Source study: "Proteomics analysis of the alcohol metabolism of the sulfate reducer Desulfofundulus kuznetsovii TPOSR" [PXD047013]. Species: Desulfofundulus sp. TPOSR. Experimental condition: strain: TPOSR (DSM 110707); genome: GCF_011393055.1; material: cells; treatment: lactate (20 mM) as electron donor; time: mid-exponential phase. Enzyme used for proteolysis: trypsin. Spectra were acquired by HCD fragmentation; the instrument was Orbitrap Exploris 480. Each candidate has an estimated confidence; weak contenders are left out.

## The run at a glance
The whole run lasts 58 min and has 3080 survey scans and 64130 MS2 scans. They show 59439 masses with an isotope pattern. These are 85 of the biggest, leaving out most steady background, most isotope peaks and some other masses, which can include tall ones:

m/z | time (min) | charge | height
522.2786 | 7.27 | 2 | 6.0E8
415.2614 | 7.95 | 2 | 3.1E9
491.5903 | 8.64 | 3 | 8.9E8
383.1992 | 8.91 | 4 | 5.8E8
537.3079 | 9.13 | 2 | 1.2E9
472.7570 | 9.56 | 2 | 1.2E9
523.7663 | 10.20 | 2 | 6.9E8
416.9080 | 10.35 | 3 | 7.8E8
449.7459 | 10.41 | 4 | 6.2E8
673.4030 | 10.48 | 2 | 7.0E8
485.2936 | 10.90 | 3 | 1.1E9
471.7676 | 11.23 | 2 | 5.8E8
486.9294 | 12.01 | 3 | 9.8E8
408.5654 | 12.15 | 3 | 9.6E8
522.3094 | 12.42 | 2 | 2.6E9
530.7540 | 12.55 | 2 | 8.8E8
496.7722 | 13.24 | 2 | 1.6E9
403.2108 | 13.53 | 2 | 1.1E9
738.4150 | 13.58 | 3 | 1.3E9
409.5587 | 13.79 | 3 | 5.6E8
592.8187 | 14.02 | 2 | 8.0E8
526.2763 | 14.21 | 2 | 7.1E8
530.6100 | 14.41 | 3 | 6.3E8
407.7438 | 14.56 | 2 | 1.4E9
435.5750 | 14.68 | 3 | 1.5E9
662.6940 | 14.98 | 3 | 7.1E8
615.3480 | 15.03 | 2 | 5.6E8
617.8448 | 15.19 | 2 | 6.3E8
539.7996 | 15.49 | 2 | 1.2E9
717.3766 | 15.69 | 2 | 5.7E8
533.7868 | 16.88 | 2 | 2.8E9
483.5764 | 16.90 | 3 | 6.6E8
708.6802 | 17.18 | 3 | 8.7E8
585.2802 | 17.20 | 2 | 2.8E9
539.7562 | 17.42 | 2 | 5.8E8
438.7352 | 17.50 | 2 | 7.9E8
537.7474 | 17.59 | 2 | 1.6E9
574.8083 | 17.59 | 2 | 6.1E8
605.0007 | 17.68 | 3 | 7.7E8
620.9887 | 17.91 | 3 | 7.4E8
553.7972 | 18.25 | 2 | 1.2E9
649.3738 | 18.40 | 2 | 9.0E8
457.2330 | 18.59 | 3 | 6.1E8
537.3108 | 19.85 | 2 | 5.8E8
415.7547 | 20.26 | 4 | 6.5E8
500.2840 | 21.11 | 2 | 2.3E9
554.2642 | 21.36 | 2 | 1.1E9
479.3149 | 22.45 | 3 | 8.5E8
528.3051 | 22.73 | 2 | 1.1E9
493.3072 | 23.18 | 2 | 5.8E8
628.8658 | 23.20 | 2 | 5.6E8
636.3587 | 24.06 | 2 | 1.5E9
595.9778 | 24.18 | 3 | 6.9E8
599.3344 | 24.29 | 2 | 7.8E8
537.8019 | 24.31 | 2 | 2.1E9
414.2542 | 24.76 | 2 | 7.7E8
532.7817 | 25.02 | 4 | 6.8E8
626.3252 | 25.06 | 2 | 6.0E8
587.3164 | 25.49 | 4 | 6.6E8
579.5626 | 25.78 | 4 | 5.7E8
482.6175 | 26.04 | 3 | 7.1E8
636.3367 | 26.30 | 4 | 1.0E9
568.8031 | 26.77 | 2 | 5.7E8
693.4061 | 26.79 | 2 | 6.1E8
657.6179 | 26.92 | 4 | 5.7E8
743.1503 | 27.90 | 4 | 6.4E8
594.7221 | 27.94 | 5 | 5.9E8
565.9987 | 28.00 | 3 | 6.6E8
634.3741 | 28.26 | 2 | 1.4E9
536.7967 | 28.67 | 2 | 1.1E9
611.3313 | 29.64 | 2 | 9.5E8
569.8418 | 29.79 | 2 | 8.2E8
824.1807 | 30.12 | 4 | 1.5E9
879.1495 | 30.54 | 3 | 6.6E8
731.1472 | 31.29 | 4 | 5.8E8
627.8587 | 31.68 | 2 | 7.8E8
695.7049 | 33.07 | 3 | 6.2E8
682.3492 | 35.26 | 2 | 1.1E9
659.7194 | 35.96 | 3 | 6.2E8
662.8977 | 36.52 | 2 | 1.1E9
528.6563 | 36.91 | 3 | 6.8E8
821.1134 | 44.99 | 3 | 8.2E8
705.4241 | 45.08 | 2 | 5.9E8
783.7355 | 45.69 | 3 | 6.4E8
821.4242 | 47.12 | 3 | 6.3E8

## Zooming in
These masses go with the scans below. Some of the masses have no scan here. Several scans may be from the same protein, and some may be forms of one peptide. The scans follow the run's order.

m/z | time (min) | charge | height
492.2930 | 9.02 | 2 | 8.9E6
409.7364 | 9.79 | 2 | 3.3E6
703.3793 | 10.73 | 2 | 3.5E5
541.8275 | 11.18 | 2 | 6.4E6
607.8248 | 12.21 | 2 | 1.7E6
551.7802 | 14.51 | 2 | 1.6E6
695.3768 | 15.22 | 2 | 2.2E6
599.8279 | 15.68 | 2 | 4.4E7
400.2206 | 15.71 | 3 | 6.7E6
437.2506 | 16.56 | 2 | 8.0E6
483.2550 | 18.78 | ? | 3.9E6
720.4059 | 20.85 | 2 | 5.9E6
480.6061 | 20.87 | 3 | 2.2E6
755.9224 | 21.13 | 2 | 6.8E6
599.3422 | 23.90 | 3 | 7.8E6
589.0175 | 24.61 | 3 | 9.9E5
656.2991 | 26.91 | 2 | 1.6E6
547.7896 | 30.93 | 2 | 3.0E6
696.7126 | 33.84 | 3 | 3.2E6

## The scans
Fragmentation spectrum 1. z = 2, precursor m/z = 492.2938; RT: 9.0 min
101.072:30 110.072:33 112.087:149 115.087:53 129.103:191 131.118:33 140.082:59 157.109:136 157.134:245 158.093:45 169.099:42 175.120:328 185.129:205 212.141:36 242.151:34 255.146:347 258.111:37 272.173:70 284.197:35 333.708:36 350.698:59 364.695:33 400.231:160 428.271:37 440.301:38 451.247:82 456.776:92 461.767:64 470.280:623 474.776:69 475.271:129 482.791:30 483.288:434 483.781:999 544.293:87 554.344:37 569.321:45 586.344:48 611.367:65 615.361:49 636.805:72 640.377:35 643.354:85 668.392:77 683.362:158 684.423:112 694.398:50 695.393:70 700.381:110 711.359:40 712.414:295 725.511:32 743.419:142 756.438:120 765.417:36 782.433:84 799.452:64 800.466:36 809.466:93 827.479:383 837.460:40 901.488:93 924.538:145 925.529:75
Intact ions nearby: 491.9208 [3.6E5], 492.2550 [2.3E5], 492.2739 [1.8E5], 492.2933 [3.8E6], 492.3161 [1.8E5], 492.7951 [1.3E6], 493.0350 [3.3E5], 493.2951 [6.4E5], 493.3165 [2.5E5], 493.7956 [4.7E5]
Annotated peaks: 175.120 [y1] | 428.271 [y3] | 586.344 [y5] | 700.381 [y6] | 350.698 [y6 2+] | 799.452 [y7] | 400.231 [y7 2+] | 456.776 [y8 2+] | 185.129 [b2] | 284.197 [b3] | 809.466 [b8] | 157.109 [y1-H2O] | 158.093 [y1-NH3] | 569.321 [y5-NH3] | 683.362 [y6-NH3] | 782.433 [y7-NH3] | 157.134 [a2] | 483.288 [precursor-H2O 2+] | 483.781 [precursor-NH3 2+] | 112.087 [immonium R-NH3]
Shortlist: {"ALVNGTPRR": "55%", "RALVNGTPR": "30%", "other": "15%"}
More than one peptide fits the precursor and some of the fragments.

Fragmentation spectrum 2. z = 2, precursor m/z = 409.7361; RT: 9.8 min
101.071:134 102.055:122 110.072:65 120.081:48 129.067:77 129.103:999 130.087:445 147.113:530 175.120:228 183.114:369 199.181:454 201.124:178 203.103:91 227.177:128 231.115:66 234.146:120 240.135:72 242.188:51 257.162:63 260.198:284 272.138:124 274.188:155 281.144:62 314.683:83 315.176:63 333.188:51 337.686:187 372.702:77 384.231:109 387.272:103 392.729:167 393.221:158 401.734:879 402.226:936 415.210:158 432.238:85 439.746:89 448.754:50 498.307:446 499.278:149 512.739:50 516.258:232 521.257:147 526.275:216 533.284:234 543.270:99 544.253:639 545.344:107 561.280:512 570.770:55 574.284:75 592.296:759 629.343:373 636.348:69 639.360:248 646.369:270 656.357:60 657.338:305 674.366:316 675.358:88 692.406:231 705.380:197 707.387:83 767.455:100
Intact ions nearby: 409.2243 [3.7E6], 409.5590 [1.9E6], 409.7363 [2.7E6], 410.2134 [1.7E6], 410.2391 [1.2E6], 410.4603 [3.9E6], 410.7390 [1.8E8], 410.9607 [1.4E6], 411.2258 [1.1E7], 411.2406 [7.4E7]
Annotated peaks: 147.113 [y1] | 234.146 [y2] | 521.257 [y5] | 592.296 [y6] | 705.380 [y7] | 227.177 [b2] | 129.103 [y1-H2O] | 130.087 [y1-NH3] | 574.284 [y6-H2O] | 199.181 [a2] | 102.055 [immonium E]
Shortlist: {"LLAGTESK": "98%"}
From: Glycerol-3-phosphate acyltransferase (plsY, A0A1M6HI56, Desulfofundulus thermosubterraneus)

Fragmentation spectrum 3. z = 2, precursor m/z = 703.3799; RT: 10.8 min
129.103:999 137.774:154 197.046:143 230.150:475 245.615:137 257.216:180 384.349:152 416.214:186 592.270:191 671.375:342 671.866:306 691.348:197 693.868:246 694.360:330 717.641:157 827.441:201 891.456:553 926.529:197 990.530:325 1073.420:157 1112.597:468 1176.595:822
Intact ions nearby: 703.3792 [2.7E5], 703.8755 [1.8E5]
Annotated peaks: 592.270 [y6] | 691.348 [y7] | 891.456 [y9] | 990.530 [y10] | 1176.595 [y12] | 230.150 [b2] | 416.214 [b4] | 129.103 [y1-H2O] | 926.529 [y10-CH4SO] | 1112.597 [y12-CH4SO] | 671.375 [precursor-CH4SO 2+] | 694.360 [precursor-H2O 2+]
Shortlist: {"TKGEVTVVSM(+15.99)GGPK": "90%"}
From: Electron transfer flavoprotein domain-containing protein (SAMN02745219_02362, A0A1M6IM35, Desulfofundulus thermosubterraneus)

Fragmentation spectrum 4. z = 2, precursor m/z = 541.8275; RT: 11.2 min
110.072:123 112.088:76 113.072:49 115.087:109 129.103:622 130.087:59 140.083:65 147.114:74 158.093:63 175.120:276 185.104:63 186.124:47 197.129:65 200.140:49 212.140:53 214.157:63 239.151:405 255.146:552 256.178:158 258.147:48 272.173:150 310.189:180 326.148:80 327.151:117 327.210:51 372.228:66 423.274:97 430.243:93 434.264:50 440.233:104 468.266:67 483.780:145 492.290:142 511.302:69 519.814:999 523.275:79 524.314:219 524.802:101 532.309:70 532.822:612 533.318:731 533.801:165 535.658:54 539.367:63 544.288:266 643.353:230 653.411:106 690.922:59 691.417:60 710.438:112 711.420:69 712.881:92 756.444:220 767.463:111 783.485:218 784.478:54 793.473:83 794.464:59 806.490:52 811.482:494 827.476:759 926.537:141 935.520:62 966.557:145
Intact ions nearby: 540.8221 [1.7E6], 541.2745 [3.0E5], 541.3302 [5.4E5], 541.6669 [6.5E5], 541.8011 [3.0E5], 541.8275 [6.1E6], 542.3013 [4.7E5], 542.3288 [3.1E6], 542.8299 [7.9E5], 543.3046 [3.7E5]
Annotated peaks: 175.120 [y1] | 272.173 [y2] | 430.243 [y4] | 544.288 [y5] | 643.353 [y6] | 756.444 [y7] | 827.476 [y8] | 492.290 [y9 2+] | 256.178 [b2] | 327.210 [b3] | 539.367 [b5] | 653.411 [b6] | 710.438 [b7] | 811.482 [b8] | 158.093 [y1-NH3] | 255.146 [y2-NH3] | 966.557 [y9-NH3] | 483.780 [y9-NH3 2+] | 239.151 [b2-NH3] | 310.189 [b3-NH3] | 423.274 [b4-NH3] | 793.473 [b8-H2O] | 794.464 [b8-NH3] | 783.485 [a8] | 532.822 [precursor-H2O 2+] | 533.318 [precursor-NH3 2+] | 112.088 [immonium R-NH3]
Shortlist: {"VRALVNGTPR": "99%"}
From: Large ribosomal subunit protein bL28 (rpmB, A0A1M6KG55, Desulfofundulus thermosubterraneus)

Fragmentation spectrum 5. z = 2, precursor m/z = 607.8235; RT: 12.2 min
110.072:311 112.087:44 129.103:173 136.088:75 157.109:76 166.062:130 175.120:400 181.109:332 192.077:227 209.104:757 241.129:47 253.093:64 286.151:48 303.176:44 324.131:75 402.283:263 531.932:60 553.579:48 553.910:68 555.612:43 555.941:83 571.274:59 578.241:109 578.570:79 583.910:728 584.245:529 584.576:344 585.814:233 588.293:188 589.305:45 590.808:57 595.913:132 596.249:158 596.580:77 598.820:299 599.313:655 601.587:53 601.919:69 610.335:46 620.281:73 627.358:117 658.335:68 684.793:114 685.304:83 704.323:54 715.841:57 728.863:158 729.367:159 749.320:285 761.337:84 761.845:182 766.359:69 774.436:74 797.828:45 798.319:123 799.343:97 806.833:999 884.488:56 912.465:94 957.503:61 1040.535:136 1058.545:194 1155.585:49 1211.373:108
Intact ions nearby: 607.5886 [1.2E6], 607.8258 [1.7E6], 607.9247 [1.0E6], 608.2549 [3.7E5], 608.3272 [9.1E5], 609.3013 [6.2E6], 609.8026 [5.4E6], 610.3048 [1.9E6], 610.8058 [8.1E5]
Annotated peaks: 175.120 [y1] | 303.176 [y2] | 627.358 [y5] | 957.503 [y7] | 1058.545 [y8] | 588.293 [b4] | 912.465 [b7] | 1040.535 [b8] | 157.109 [y1-H2O] | 286.151 [y2-NH3] | 610.335 [y5-NH3] | 241.129 [b2-NH3] | 571.274 [b4-NH3] | 598.820 [precursor-H2O 2+] | 599.313 [precursor-NH3 2+] | 112.087 [immonium R-NH3]
Shortlist: {"RTW(+15.99)QPNLQR": "70%", "other": "30%"}
From: Large ribosomal subunit protein bL28 (rpmB, A0A1M6KG55, Desulfofundulus thermosubterraneus), if the peptide is right

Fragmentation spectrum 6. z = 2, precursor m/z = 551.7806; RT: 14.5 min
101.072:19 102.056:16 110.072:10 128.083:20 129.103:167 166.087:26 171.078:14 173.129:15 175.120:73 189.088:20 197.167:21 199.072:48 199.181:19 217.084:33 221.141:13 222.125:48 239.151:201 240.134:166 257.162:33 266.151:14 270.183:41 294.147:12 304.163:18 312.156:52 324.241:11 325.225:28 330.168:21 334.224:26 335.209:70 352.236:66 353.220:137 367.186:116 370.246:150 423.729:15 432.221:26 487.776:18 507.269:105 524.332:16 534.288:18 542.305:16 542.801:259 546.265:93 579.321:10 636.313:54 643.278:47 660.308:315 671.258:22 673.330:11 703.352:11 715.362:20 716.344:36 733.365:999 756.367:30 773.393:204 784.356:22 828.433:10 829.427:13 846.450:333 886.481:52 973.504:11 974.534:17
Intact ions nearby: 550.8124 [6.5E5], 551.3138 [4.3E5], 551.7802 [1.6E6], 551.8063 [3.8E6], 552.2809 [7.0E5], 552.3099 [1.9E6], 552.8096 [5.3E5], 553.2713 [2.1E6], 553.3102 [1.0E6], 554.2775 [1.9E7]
Annotated peaks: 175.120 [y1] | 304.163 [y2] | 266.151 [y4 2+] | 773.393 [y6] | 886.481 [y7] | 217.084 [b2] | 330.168 [b3] | 756.367 [y6-NH3] | 199.072 [b2-H2O] | 312.156 [b3-H2O] | 189.088 [a2] | 101.072 [immonium Q] | 102.056 [immonium E]
Shortlist: {"SEIQNNLER": "65%", "other": "35%"}
From: Preprotein translocase subunit SecA (GFC01_18140, A0A6N7IVN1, Desulfofundulus thermobenzoicus), if the peptide is right

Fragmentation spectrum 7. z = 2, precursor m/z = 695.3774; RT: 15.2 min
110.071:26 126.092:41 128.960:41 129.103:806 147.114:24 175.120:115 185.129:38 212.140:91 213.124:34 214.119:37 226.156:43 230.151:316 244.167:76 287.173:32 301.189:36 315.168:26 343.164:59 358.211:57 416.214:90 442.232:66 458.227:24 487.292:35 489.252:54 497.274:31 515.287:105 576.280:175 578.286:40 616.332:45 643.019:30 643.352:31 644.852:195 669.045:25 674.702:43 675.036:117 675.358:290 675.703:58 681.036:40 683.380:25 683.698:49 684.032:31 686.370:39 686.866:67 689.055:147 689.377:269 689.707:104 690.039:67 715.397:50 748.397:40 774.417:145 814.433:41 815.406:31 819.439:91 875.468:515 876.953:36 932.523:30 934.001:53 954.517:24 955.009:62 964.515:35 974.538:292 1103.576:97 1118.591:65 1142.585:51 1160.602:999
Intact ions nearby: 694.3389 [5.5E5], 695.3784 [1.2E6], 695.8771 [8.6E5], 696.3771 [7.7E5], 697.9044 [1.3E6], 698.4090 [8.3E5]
Compared with scan 3, this peptide measures about 16.01 Da lighter. Shared peaks include that scan's b2 and b4. Moved by the same mass: scan 3's y7 to 675.358, y9 to 875.468, y10 to 974.538, y12 to 1160.602.
Annotated peaks: 147.114 [y1] | 244.167 [y2] | 301.189 [y3] | 358.211 [y4] | 489.252 [y5] | 576.280 [y6] | 675.358 [y7] | 774.417 [y8] | 875.468 [y9] | 974.538 [y10] | 1103.576 [y11] | 1160.602 [y12] | 644.852 [y13 2+] | 230.151 [b2] | 287.173 [b3] | 416.214 [b4] | 515.287 [b5] | 616.332 [b6] | 715.397 [b7] | 129.103 [y1-H2O] | 226.156 [y2-H2O] | 1142.585 [y12-H2O] | 212.140 [b2-H2O] | 213.124 [b2-NH3] | 497.274 [b5-H2O] | 487.292 [a5] | 686.370 [precursor-H2O 2+] | 686.866 [precursor-NH3 2+] | 315.168 [internal KGE]
Shortlist: {"TKGEVTVVSMGGPK": "99%"}
From: Electron transfer flavoprotein domain-containing protein (SAMN02745219_02362, A0A1M6IM35, Desulfofundulus thermosubterraneus)

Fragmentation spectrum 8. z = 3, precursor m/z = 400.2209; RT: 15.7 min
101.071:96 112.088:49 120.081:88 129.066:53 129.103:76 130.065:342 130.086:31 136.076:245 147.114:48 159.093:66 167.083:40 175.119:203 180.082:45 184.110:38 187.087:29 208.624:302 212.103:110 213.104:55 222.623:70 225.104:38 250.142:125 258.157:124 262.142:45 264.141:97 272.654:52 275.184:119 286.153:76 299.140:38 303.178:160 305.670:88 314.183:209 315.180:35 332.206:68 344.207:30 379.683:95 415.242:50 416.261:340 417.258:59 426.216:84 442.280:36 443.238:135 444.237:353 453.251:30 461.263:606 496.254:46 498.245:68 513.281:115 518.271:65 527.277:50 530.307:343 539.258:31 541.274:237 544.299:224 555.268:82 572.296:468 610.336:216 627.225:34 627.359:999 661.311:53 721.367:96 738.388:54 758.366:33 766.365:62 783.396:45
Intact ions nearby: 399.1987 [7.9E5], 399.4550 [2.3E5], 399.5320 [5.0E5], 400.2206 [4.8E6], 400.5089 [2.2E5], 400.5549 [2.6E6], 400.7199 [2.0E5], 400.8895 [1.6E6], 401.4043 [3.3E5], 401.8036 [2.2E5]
Annotated peaks: 175.119 [y1] | 303.178 [y2] | 416.261 [y3] | 530.307 [y4] | 627.359 [y5] | 314.183 [y5 2+] | 258.157 [b2] | 444.237 [b3] | 222.623 [b3 2+] | 572.296 [b4] | 783.396 [b6] | 286.153 [y2-NH3] | 513.281 [y4-NH3] | 610.336 [y5-NH3] | 305.670 [y5-NH3 2+] | 738.388 [y6-NH3] | 555.268 [b4-NH3] | 766.365 [b6-NH3] | 544.299 [a4] | 184.110 [internal PN-CO] | 212.103 [internal PN] | 453.251 [internal QPNL] | 101.071 [immonium Q] | 112.088 [immonium R-NH3] | 159.093 [immonium W]
Shortlist: {"RTWQPNLQR": "99%"}
From: Large ribosomal subunit protein bL28 (rpmB, A0A1M6KG55, Desulfofundulus thermosubterraneus)

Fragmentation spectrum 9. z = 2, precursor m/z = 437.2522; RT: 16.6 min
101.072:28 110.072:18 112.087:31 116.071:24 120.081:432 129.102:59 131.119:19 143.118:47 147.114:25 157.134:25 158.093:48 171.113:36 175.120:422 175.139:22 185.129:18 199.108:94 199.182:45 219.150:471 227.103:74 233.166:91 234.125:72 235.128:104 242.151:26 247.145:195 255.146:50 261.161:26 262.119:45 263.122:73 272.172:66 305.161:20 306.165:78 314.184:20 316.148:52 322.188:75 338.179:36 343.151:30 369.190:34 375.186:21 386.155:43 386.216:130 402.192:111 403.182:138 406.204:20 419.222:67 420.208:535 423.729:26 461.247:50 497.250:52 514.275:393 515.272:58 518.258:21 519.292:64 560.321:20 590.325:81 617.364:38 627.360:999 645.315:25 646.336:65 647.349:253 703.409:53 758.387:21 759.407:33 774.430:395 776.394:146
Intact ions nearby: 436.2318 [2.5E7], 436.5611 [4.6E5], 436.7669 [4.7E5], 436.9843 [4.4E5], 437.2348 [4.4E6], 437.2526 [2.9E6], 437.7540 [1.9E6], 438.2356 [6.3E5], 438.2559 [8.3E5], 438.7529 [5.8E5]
Annotated peaks: 175.120 [y1] | 272.172 [y2] | 514.275 [y4] | 627.360 [y5] | 314.184 [y5 2+] | 774.430 [y6] | 247.145 [b2] | 158.093 [y1-NH3] | 255.146 [y2-NH3] | 497.250 [y4-NH3] | 219.150 [a2] | 233.166 [internal FL-CO] | 261.161 [internal FL] | 101.072 [immonium Q] | 112.087 [immonium R-NH3] | 120.081 [immonium F]
Shortlist: {"VFLNQPR": "55%", "VFLQNPR": "40%"}
Two adjacent residues could be the other way round.
From: DUF4349 domain-containing protein (GFC01_13890, A0A6N7IV58, Desulfofundulus thermobenzoicus), if the peptide is right

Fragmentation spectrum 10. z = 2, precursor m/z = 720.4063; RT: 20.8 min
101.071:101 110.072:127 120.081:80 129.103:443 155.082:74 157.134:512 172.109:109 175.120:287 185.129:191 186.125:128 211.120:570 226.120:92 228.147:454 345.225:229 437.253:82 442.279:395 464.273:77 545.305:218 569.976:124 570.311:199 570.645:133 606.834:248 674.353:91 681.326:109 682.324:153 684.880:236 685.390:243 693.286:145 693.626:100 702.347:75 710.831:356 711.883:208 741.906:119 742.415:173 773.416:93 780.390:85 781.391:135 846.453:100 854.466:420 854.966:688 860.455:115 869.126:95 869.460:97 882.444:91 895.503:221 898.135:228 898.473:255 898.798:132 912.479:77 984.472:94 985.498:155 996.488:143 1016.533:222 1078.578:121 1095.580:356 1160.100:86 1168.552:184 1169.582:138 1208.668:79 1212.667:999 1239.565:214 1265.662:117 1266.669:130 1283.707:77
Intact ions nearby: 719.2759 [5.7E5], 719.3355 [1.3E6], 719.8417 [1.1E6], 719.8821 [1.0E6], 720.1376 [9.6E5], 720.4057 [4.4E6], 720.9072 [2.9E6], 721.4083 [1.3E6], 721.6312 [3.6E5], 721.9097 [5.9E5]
Annotated peaks: 175.120 [y1] | 345.225 [y3] | 545.305 [y5] | 674.353 [y6] | 773.416 [y7] | 860.455 [y8] | 1016.533 [y10] | 1212.667 [y12] | 606.834 [y12 2+] | 684.880 [y13 2+] | 228.147 [b2] | 895.503 [b9] | 1095.580 [b11] | 1208.668 [b12] | 211.120 [b2-NH3] | 711.883 [precursor-NH3 2+]
Shortlist: {"ARPVGVSVEAELGR": "99%"}
From: Fructose-bisphosphate aldolase, class II (SAMN02745219_02846, A0A1M6KCB1, Desulfofundulus thermosubterraneus)

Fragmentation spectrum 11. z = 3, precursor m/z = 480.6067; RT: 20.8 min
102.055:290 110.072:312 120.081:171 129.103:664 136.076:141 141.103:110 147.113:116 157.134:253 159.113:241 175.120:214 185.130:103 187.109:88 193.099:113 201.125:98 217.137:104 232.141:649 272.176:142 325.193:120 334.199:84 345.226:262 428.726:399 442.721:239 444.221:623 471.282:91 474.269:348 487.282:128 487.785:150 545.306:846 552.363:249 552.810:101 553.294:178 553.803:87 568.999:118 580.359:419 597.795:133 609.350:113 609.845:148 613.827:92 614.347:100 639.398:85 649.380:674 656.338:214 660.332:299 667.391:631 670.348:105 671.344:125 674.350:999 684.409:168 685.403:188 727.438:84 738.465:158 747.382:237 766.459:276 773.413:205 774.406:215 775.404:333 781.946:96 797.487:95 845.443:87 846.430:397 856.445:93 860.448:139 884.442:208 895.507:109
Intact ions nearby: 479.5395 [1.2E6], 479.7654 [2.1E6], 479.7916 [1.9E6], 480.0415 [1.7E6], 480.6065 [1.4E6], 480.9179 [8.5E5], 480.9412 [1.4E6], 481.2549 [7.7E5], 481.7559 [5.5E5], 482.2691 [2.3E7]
Same neutral mass as scan 10, in a different charge state and at about the same time. The peaks in common include that scan's b9, y1, y3, y5, y6, y7 and y8.
Annotated peaks: 175.120 [y1] | 232.141 [y2] | 345.226 [y3] | 474.269 [y4] | 545.306 [y5] | 674.350 [y6] | 773.413 [y7] | 860.448 [y8] | 580.359 [b6] | 667.391 [b7] | 334.199 [b7 2+] | 766.459 [b8] | 895.507 [b9] | 656.338 [y6-H2O] | 649.380 [b7-H2O] | 552.363 [a6] | 639.398 [a7] | 738.465 [a8] | 159.113 [internal VS-CO] | 187.109 [internal VS] | 102.055 [immonium E]
Shortlist: {"ARPVGVSVEAELGR": "99%"}
From: Fructose-bisphosphate aldolase, class II (SAMN02745219_02846, A0A1M6KCB1, Desulfofundulus thermosubterraneus)

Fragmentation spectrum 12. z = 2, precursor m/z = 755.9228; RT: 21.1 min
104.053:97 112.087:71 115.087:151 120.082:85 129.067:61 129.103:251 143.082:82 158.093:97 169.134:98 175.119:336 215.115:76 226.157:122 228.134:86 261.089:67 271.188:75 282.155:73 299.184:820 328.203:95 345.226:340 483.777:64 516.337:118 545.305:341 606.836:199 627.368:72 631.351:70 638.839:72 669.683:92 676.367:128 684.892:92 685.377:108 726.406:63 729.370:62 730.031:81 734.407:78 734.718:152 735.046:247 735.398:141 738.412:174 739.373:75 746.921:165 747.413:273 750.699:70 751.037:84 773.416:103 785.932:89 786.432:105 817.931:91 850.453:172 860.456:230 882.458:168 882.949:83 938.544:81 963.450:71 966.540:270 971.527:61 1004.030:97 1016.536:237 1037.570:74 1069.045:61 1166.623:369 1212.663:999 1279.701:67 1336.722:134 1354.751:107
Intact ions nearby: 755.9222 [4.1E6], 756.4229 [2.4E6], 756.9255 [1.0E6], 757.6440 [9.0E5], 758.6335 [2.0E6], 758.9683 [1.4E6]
Compared with scan 11, the neutral mass is about 71.03 Da heavier. The peaks in common include scan 11's y1, y3, y5, y7 and y8. Moved by the same mass: that scan's b9 to 966.540 (b10 here).
Annotated peaks: 175.119 [y1] | 345.226 [y3] | 545.305 [y5] | 773.416 [y7] | 860.456 [y8] | 1016.536 [y10] | 1212.663 [y12] | 606.836 [y12 2+] | 684.892 [y13 2+] | 143.082 [b2] | 299.184 [b3] | 966.540 [b10] | 483.777 [b10 2+] | 1037.570 [b11] | 1166.623 [b12] | 1279.701 [b13] | 1336.722 [b14] | 158.093 [y1-NH3] | 215.115 [y2-NH3] | 328.203 [y3-NH3] | 676.367 [y13-NH3 2+] | 282.155 [b3-NH3] | 631.351 [b13-H2O 2+] | 115.087 [a2] | 271.188 [a3] | 938.544 [a10] | 746.921 [precursor-H2O 2+] | 747.413 [precursor-NH3 2+] | 112.087 [immonium R-NH3]
Shortlist: {"AARPVGVSVEAELGR": "99%"}
From: Fructose-bisphosphate aldolase, class II (SAMN02745219_02846, A0A1M6KCB1, Desulfofundulus thermosubterraneus)

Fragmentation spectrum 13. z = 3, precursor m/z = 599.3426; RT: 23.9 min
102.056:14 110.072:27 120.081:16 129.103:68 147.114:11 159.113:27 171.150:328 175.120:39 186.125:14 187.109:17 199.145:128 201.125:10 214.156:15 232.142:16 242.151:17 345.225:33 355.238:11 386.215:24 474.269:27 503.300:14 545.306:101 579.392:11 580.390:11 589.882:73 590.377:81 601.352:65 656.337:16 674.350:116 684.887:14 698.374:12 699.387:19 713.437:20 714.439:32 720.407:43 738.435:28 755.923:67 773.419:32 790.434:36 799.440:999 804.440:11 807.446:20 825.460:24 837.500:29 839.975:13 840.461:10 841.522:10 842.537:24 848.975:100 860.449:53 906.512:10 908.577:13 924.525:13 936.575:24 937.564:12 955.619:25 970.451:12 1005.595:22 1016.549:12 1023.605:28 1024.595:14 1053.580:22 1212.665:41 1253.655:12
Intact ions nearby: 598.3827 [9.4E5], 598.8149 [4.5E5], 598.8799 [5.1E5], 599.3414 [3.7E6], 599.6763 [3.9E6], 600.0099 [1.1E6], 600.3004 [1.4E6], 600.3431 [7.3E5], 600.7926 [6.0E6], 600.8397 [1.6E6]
Compared with scan 12, this peptide measures about 285.17 Da heavier. Recurring here: scan 12's y1, y3, y5, y7, y8, y10, y12 and y13 2+.
Annotated peaks: 175.120 [y1] | 232.142 [y2] | 345.225 [y3] | 474.269 [y4] | 545.306 [y5] | 674.350 [y6] | 773.419 [y7] | 860.449 [y8] | 1016.549 [y10] | 1212.665 [y12] | 684.887 [y13 2+] | 720.407 [y14 2+] | 755.923 [y15 2+] | 799.440 [y16 2+] | 848.975 [y17 2+] | 199.145 [b2] | 837.500 [b9] | 936.575 [b10] | 1023.605 [b11] | 656.337 [y6-H2O] | 790.434 [y16-H2O 2+] | 839.975 [y17-H2O 2+] | 840.461 [y17-NH3 2+] | 1005.595 [b11-H2O] | 503.300 [b11-H2O 2+] | 171.150 [a2] | 908.577 [a10] | 159.113 [internal VS-CO] | 187.109 [internal VS] | 386.215 [internal SAAR] | 102.056 [immonium E]
Shortlist: {"VVSAARPVGVSVEAELGR": "99%"}
From: Fructose-bisphosphate aldolase, class II (SAMN02745219_02846, A0A1M6KCB1, Desulfofundulus thermosubterraneus)

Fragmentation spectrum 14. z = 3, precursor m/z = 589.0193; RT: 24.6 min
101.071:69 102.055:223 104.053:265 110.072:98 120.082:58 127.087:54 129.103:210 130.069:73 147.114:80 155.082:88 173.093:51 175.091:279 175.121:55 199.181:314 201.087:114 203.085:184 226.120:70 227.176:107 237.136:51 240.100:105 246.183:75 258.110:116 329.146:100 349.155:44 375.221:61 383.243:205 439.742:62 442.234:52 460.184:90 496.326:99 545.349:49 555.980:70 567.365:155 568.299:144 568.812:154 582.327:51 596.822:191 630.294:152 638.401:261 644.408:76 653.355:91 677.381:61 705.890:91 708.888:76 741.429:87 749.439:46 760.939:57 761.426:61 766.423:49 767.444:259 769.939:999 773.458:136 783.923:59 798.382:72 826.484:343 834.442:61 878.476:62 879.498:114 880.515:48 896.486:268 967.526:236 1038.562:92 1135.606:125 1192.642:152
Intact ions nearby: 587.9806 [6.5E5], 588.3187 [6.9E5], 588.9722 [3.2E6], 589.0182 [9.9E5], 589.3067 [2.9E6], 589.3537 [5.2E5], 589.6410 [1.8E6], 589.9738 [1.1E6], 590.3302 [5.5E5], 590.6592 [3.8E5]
Annotated peaks: 147.114 [y1] | 545.349 [y4] | 644.408 [y5] | 773.458 [y6] | 741.429 [y13 2+] | 769.939 [y14 2+] | 826.484 [y15 2+] | 227.176 [b2] | 879.498 [b9] | 129.103 [y1-H2O] | 130.069 [y2-NH3 2+] | 760.939 [y14-H2O 2+] | 761.426 [y14-NH3 2+] | 199.181 [a2] | 226.120 [internal GPA] | 102.055 [immonium E]
Shortlist: {"ILGPAREAAIEVIREK": "98%"}
From: Fructose-bisphosphate aldolase, class II (SAMN02745219_02846, A0A1M6KCB1, Desulfofundulus thermosubterraneus)

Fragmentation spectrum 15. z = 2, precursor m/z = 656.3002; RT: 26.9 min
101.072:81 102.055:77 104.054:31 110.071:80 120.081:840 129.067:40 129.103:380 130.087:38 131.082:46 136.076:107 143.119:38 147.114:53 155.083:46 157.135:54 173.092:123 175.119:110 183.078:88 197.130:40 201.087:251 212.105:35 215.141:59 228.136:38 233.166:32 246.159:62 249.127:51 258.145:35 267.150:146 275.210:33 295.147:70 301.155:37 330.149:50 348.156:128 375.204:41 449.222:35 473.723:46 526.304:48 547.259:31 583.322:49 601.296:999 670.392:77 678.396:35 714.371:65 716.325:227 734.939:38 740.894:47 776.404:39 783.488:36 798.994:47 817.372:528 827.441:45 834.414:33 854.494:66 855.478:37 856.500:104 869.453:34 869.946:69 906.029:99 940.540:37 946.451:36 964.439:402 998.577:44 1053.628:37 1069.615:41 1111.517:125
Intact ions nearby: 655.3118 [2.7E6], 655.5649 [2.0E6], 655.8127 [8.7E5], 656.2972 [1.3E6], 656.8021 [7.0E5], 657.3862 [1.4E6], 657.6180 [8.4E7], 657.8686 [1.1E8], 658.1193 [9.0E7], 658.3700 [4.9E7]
Annotated peaks: no assignments
Shortlist: unknown

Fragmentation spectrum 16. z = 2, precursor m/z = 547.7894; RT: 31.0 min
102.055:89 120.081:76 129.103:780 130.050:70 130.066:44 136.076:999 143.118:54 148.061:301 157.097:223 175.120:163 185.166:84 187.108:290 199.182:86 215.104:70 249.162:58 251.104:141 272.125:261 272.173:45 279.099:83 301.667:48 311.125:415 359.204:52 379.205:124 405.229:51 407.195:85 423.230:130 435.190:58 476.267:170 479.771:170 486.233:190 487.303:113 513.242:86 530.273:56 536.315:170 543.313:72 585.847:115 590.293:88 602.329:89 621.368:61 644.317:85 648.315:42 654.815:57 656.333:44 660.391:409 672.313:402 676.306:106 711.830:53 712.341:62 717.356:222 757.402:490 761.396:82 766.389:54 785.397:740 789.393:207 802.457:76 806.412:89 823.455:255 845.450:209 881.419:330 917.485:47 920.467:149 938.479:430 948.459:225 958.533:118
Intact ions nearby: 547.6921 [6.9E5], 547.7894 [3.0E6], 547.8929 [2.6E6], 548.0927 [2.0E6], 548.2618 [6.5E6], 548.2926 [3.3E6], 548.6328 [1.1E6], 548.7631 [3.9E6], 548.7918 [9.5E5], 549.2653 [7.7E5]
Annotated peaks: 175.120 [y1] | 405.229 [y3] | 476.267 [y4] | 660.391 [y6] | 823.455 [y7] | 938.479 [y8] | 157.097 [b2] | 272.125 [b3] | 435.190 [b4] | 920.467 [b9] | 530.273 [y5-NH3] | 129.103 [a2] | 407.195 [a4] | 136.076 [immonium Y]
Shortlist: {"GVDYIAAMVR": "99%"}
From: Fructose-bisphosphate aldolase, class II (SAMN02745219_02846, A0A1M6KCB1, Desulfofundulus thermosubterraneus)

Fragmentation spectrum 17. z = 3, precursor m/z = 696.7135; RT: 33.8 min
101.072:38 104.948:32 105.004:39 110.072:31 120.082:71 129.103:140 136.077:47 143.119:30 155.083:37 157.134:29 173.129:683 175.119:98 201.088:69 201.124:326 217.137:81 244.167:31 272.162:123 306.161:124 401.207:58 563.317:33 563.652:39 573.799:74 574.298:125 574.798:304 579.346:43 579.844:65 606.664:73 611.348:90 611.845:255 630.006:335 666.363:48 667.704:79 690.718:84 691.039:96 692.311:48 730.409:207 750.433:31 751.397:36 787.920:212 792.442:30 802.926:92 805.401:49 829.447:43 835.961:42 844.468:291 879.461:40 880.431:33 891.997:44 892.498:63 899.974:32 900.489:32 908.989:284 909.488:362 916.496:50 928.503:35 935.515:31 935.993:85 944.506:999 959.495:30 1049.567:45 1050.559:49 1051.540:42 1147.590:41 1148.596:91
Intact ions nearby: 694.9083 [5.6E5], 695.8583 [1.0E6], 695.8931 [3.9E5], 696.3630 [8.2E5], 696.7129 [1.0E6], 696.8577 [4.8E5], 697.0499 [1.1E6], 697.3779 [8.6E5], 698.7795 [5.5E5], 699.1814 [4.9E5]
Annotated peaks: 175.119 [y1] | 306.161 [y2] | 692.311 [y5] | 805.401 [y6] | 666.363 [y10 2+] | 730.409 [y11 2+] | 787.920 [y12 2+] | 844.468 [y13 2+] | 908.989 [y14 2+] | 944.506 [y15 2+] | 630.006 [y15 3+] | 667.704 [y16 3+] | 201.124 [b2] | 272.162 [b3] | 401.207 [b4] | 891.997 [b15 2+] | 835.961 [y13-NH3 2+] | 899.974 [y14-H2O 2+] | 935.993 [y15-NH3 2+] | 173.129 [a2] | 244.167 [a3] | 691.039 [precursor-NH3 3+] | 201.088 [internal AE] | 101.072 [immonium Q] | 892.498 [b15 2+ isotope] | 909.488 [y14 2+ isotope]
Shortlist: {"SLAELDKLREKLQEEMR": "99%"}
From: NAD(P)-dependent iron-only hydrogenase iron-sulfur protein (SAMN02745219_01252, A0A1M6EMS8, Desulfofundulus thermosubterraneus)

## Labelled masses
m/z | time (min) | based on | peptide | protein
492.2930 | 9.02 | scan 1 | ALVNGTPRR (uncertain) | -
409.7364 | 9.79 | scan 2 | LLAGTESK | plsY
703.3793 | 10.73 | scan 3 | TKGEVTVVSM(+15.99)GGPK | Electron transfer flavoprotein domain-containing protein (A0A1M6IM35)
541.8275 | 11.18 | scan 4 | VRALVNGTPR | rpmB
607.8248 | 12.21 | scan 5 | RTW(+15.99)QPNLQR (uncertain) | rpmB, if the peptide is right
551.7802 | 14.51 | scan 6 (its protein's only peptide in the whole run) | SEIQNNLER (uncertain) | Preprotein translocase subunit SecA (A0A6N7IVN1), if the peptide is right (rests on one peptide)
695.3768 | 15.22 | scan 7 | TKGEVTVVSMGGPK | Electron transfer flavoprotein domain-containing protein (A0A1M6IM35)
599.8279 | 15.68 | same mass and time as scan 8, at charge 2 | RTWQPNLQR | rpmB
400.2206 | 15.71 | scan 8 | RTWQPNLQR | rpmB
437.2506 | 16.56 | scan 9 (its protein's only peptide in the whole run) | VFLNQPR (uncertain) | DUF4349 domain-containing protein (A0A6N7IV58), if the peptide is right (rests on one peptide)
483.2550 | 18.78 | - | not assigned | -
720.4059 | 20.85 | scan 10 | ARPVGVSVEAELGR | Fructose-bisphosphate aldolase, class II (A0A1M6KCB1)
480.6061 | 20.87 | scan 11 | ARPVGVSVEAELGR | Fructose-bisphosphate aldolase, class II (A0A1M6KCB1)
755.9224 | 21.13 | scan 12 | AARPVGVSVEAELGR | Fructose-bisphosphate aldolase, class II (A0A1M6KCB1)
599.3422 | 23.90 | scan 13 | VVSAARPVGVSVEAELGR | Fructose-bisphosphate aldolase, class II (A0A1M6KCB1)
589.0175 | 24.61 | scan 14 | ILGPAREAAIEVIREK | Fructose-bisphosphate aldolase, class II (A0A1M6KCB1)
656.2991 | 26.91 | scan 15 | not assigned | -
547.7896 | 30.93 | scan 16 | GVDYIAAMVR | Fructose-bisphosphate aldolase, class II (A0A1M6KCB1)
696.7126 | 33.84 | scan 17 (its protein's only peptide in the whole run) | SLAELDKLREKLQEEMR | NAD(P)-dependent iron-only hydrogenase iron-sulfur protein (A0A1M6EMS8) (rests on one peptide)

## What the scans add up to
- Scans 4 and 8: 2 peptides of Large ribosomal subunit protein bL28 (rpmB, A0A1M6KG55, Desulfofundulus thermosubterraneus). These scans cover residues 27-45 of its 63 residues. Scan 5 may belong here too.
- Scans 10, 11, 12, 13, 14 and 16: 5 peptides of Fructose-bisphosphate aldolase, class II (SAMN02745219_02846, A0A1M6KCB1, Desulfofundulus thermosubterraneus). These scans cover residues 58-67, 120-137 and 259-274 of its 286 residues.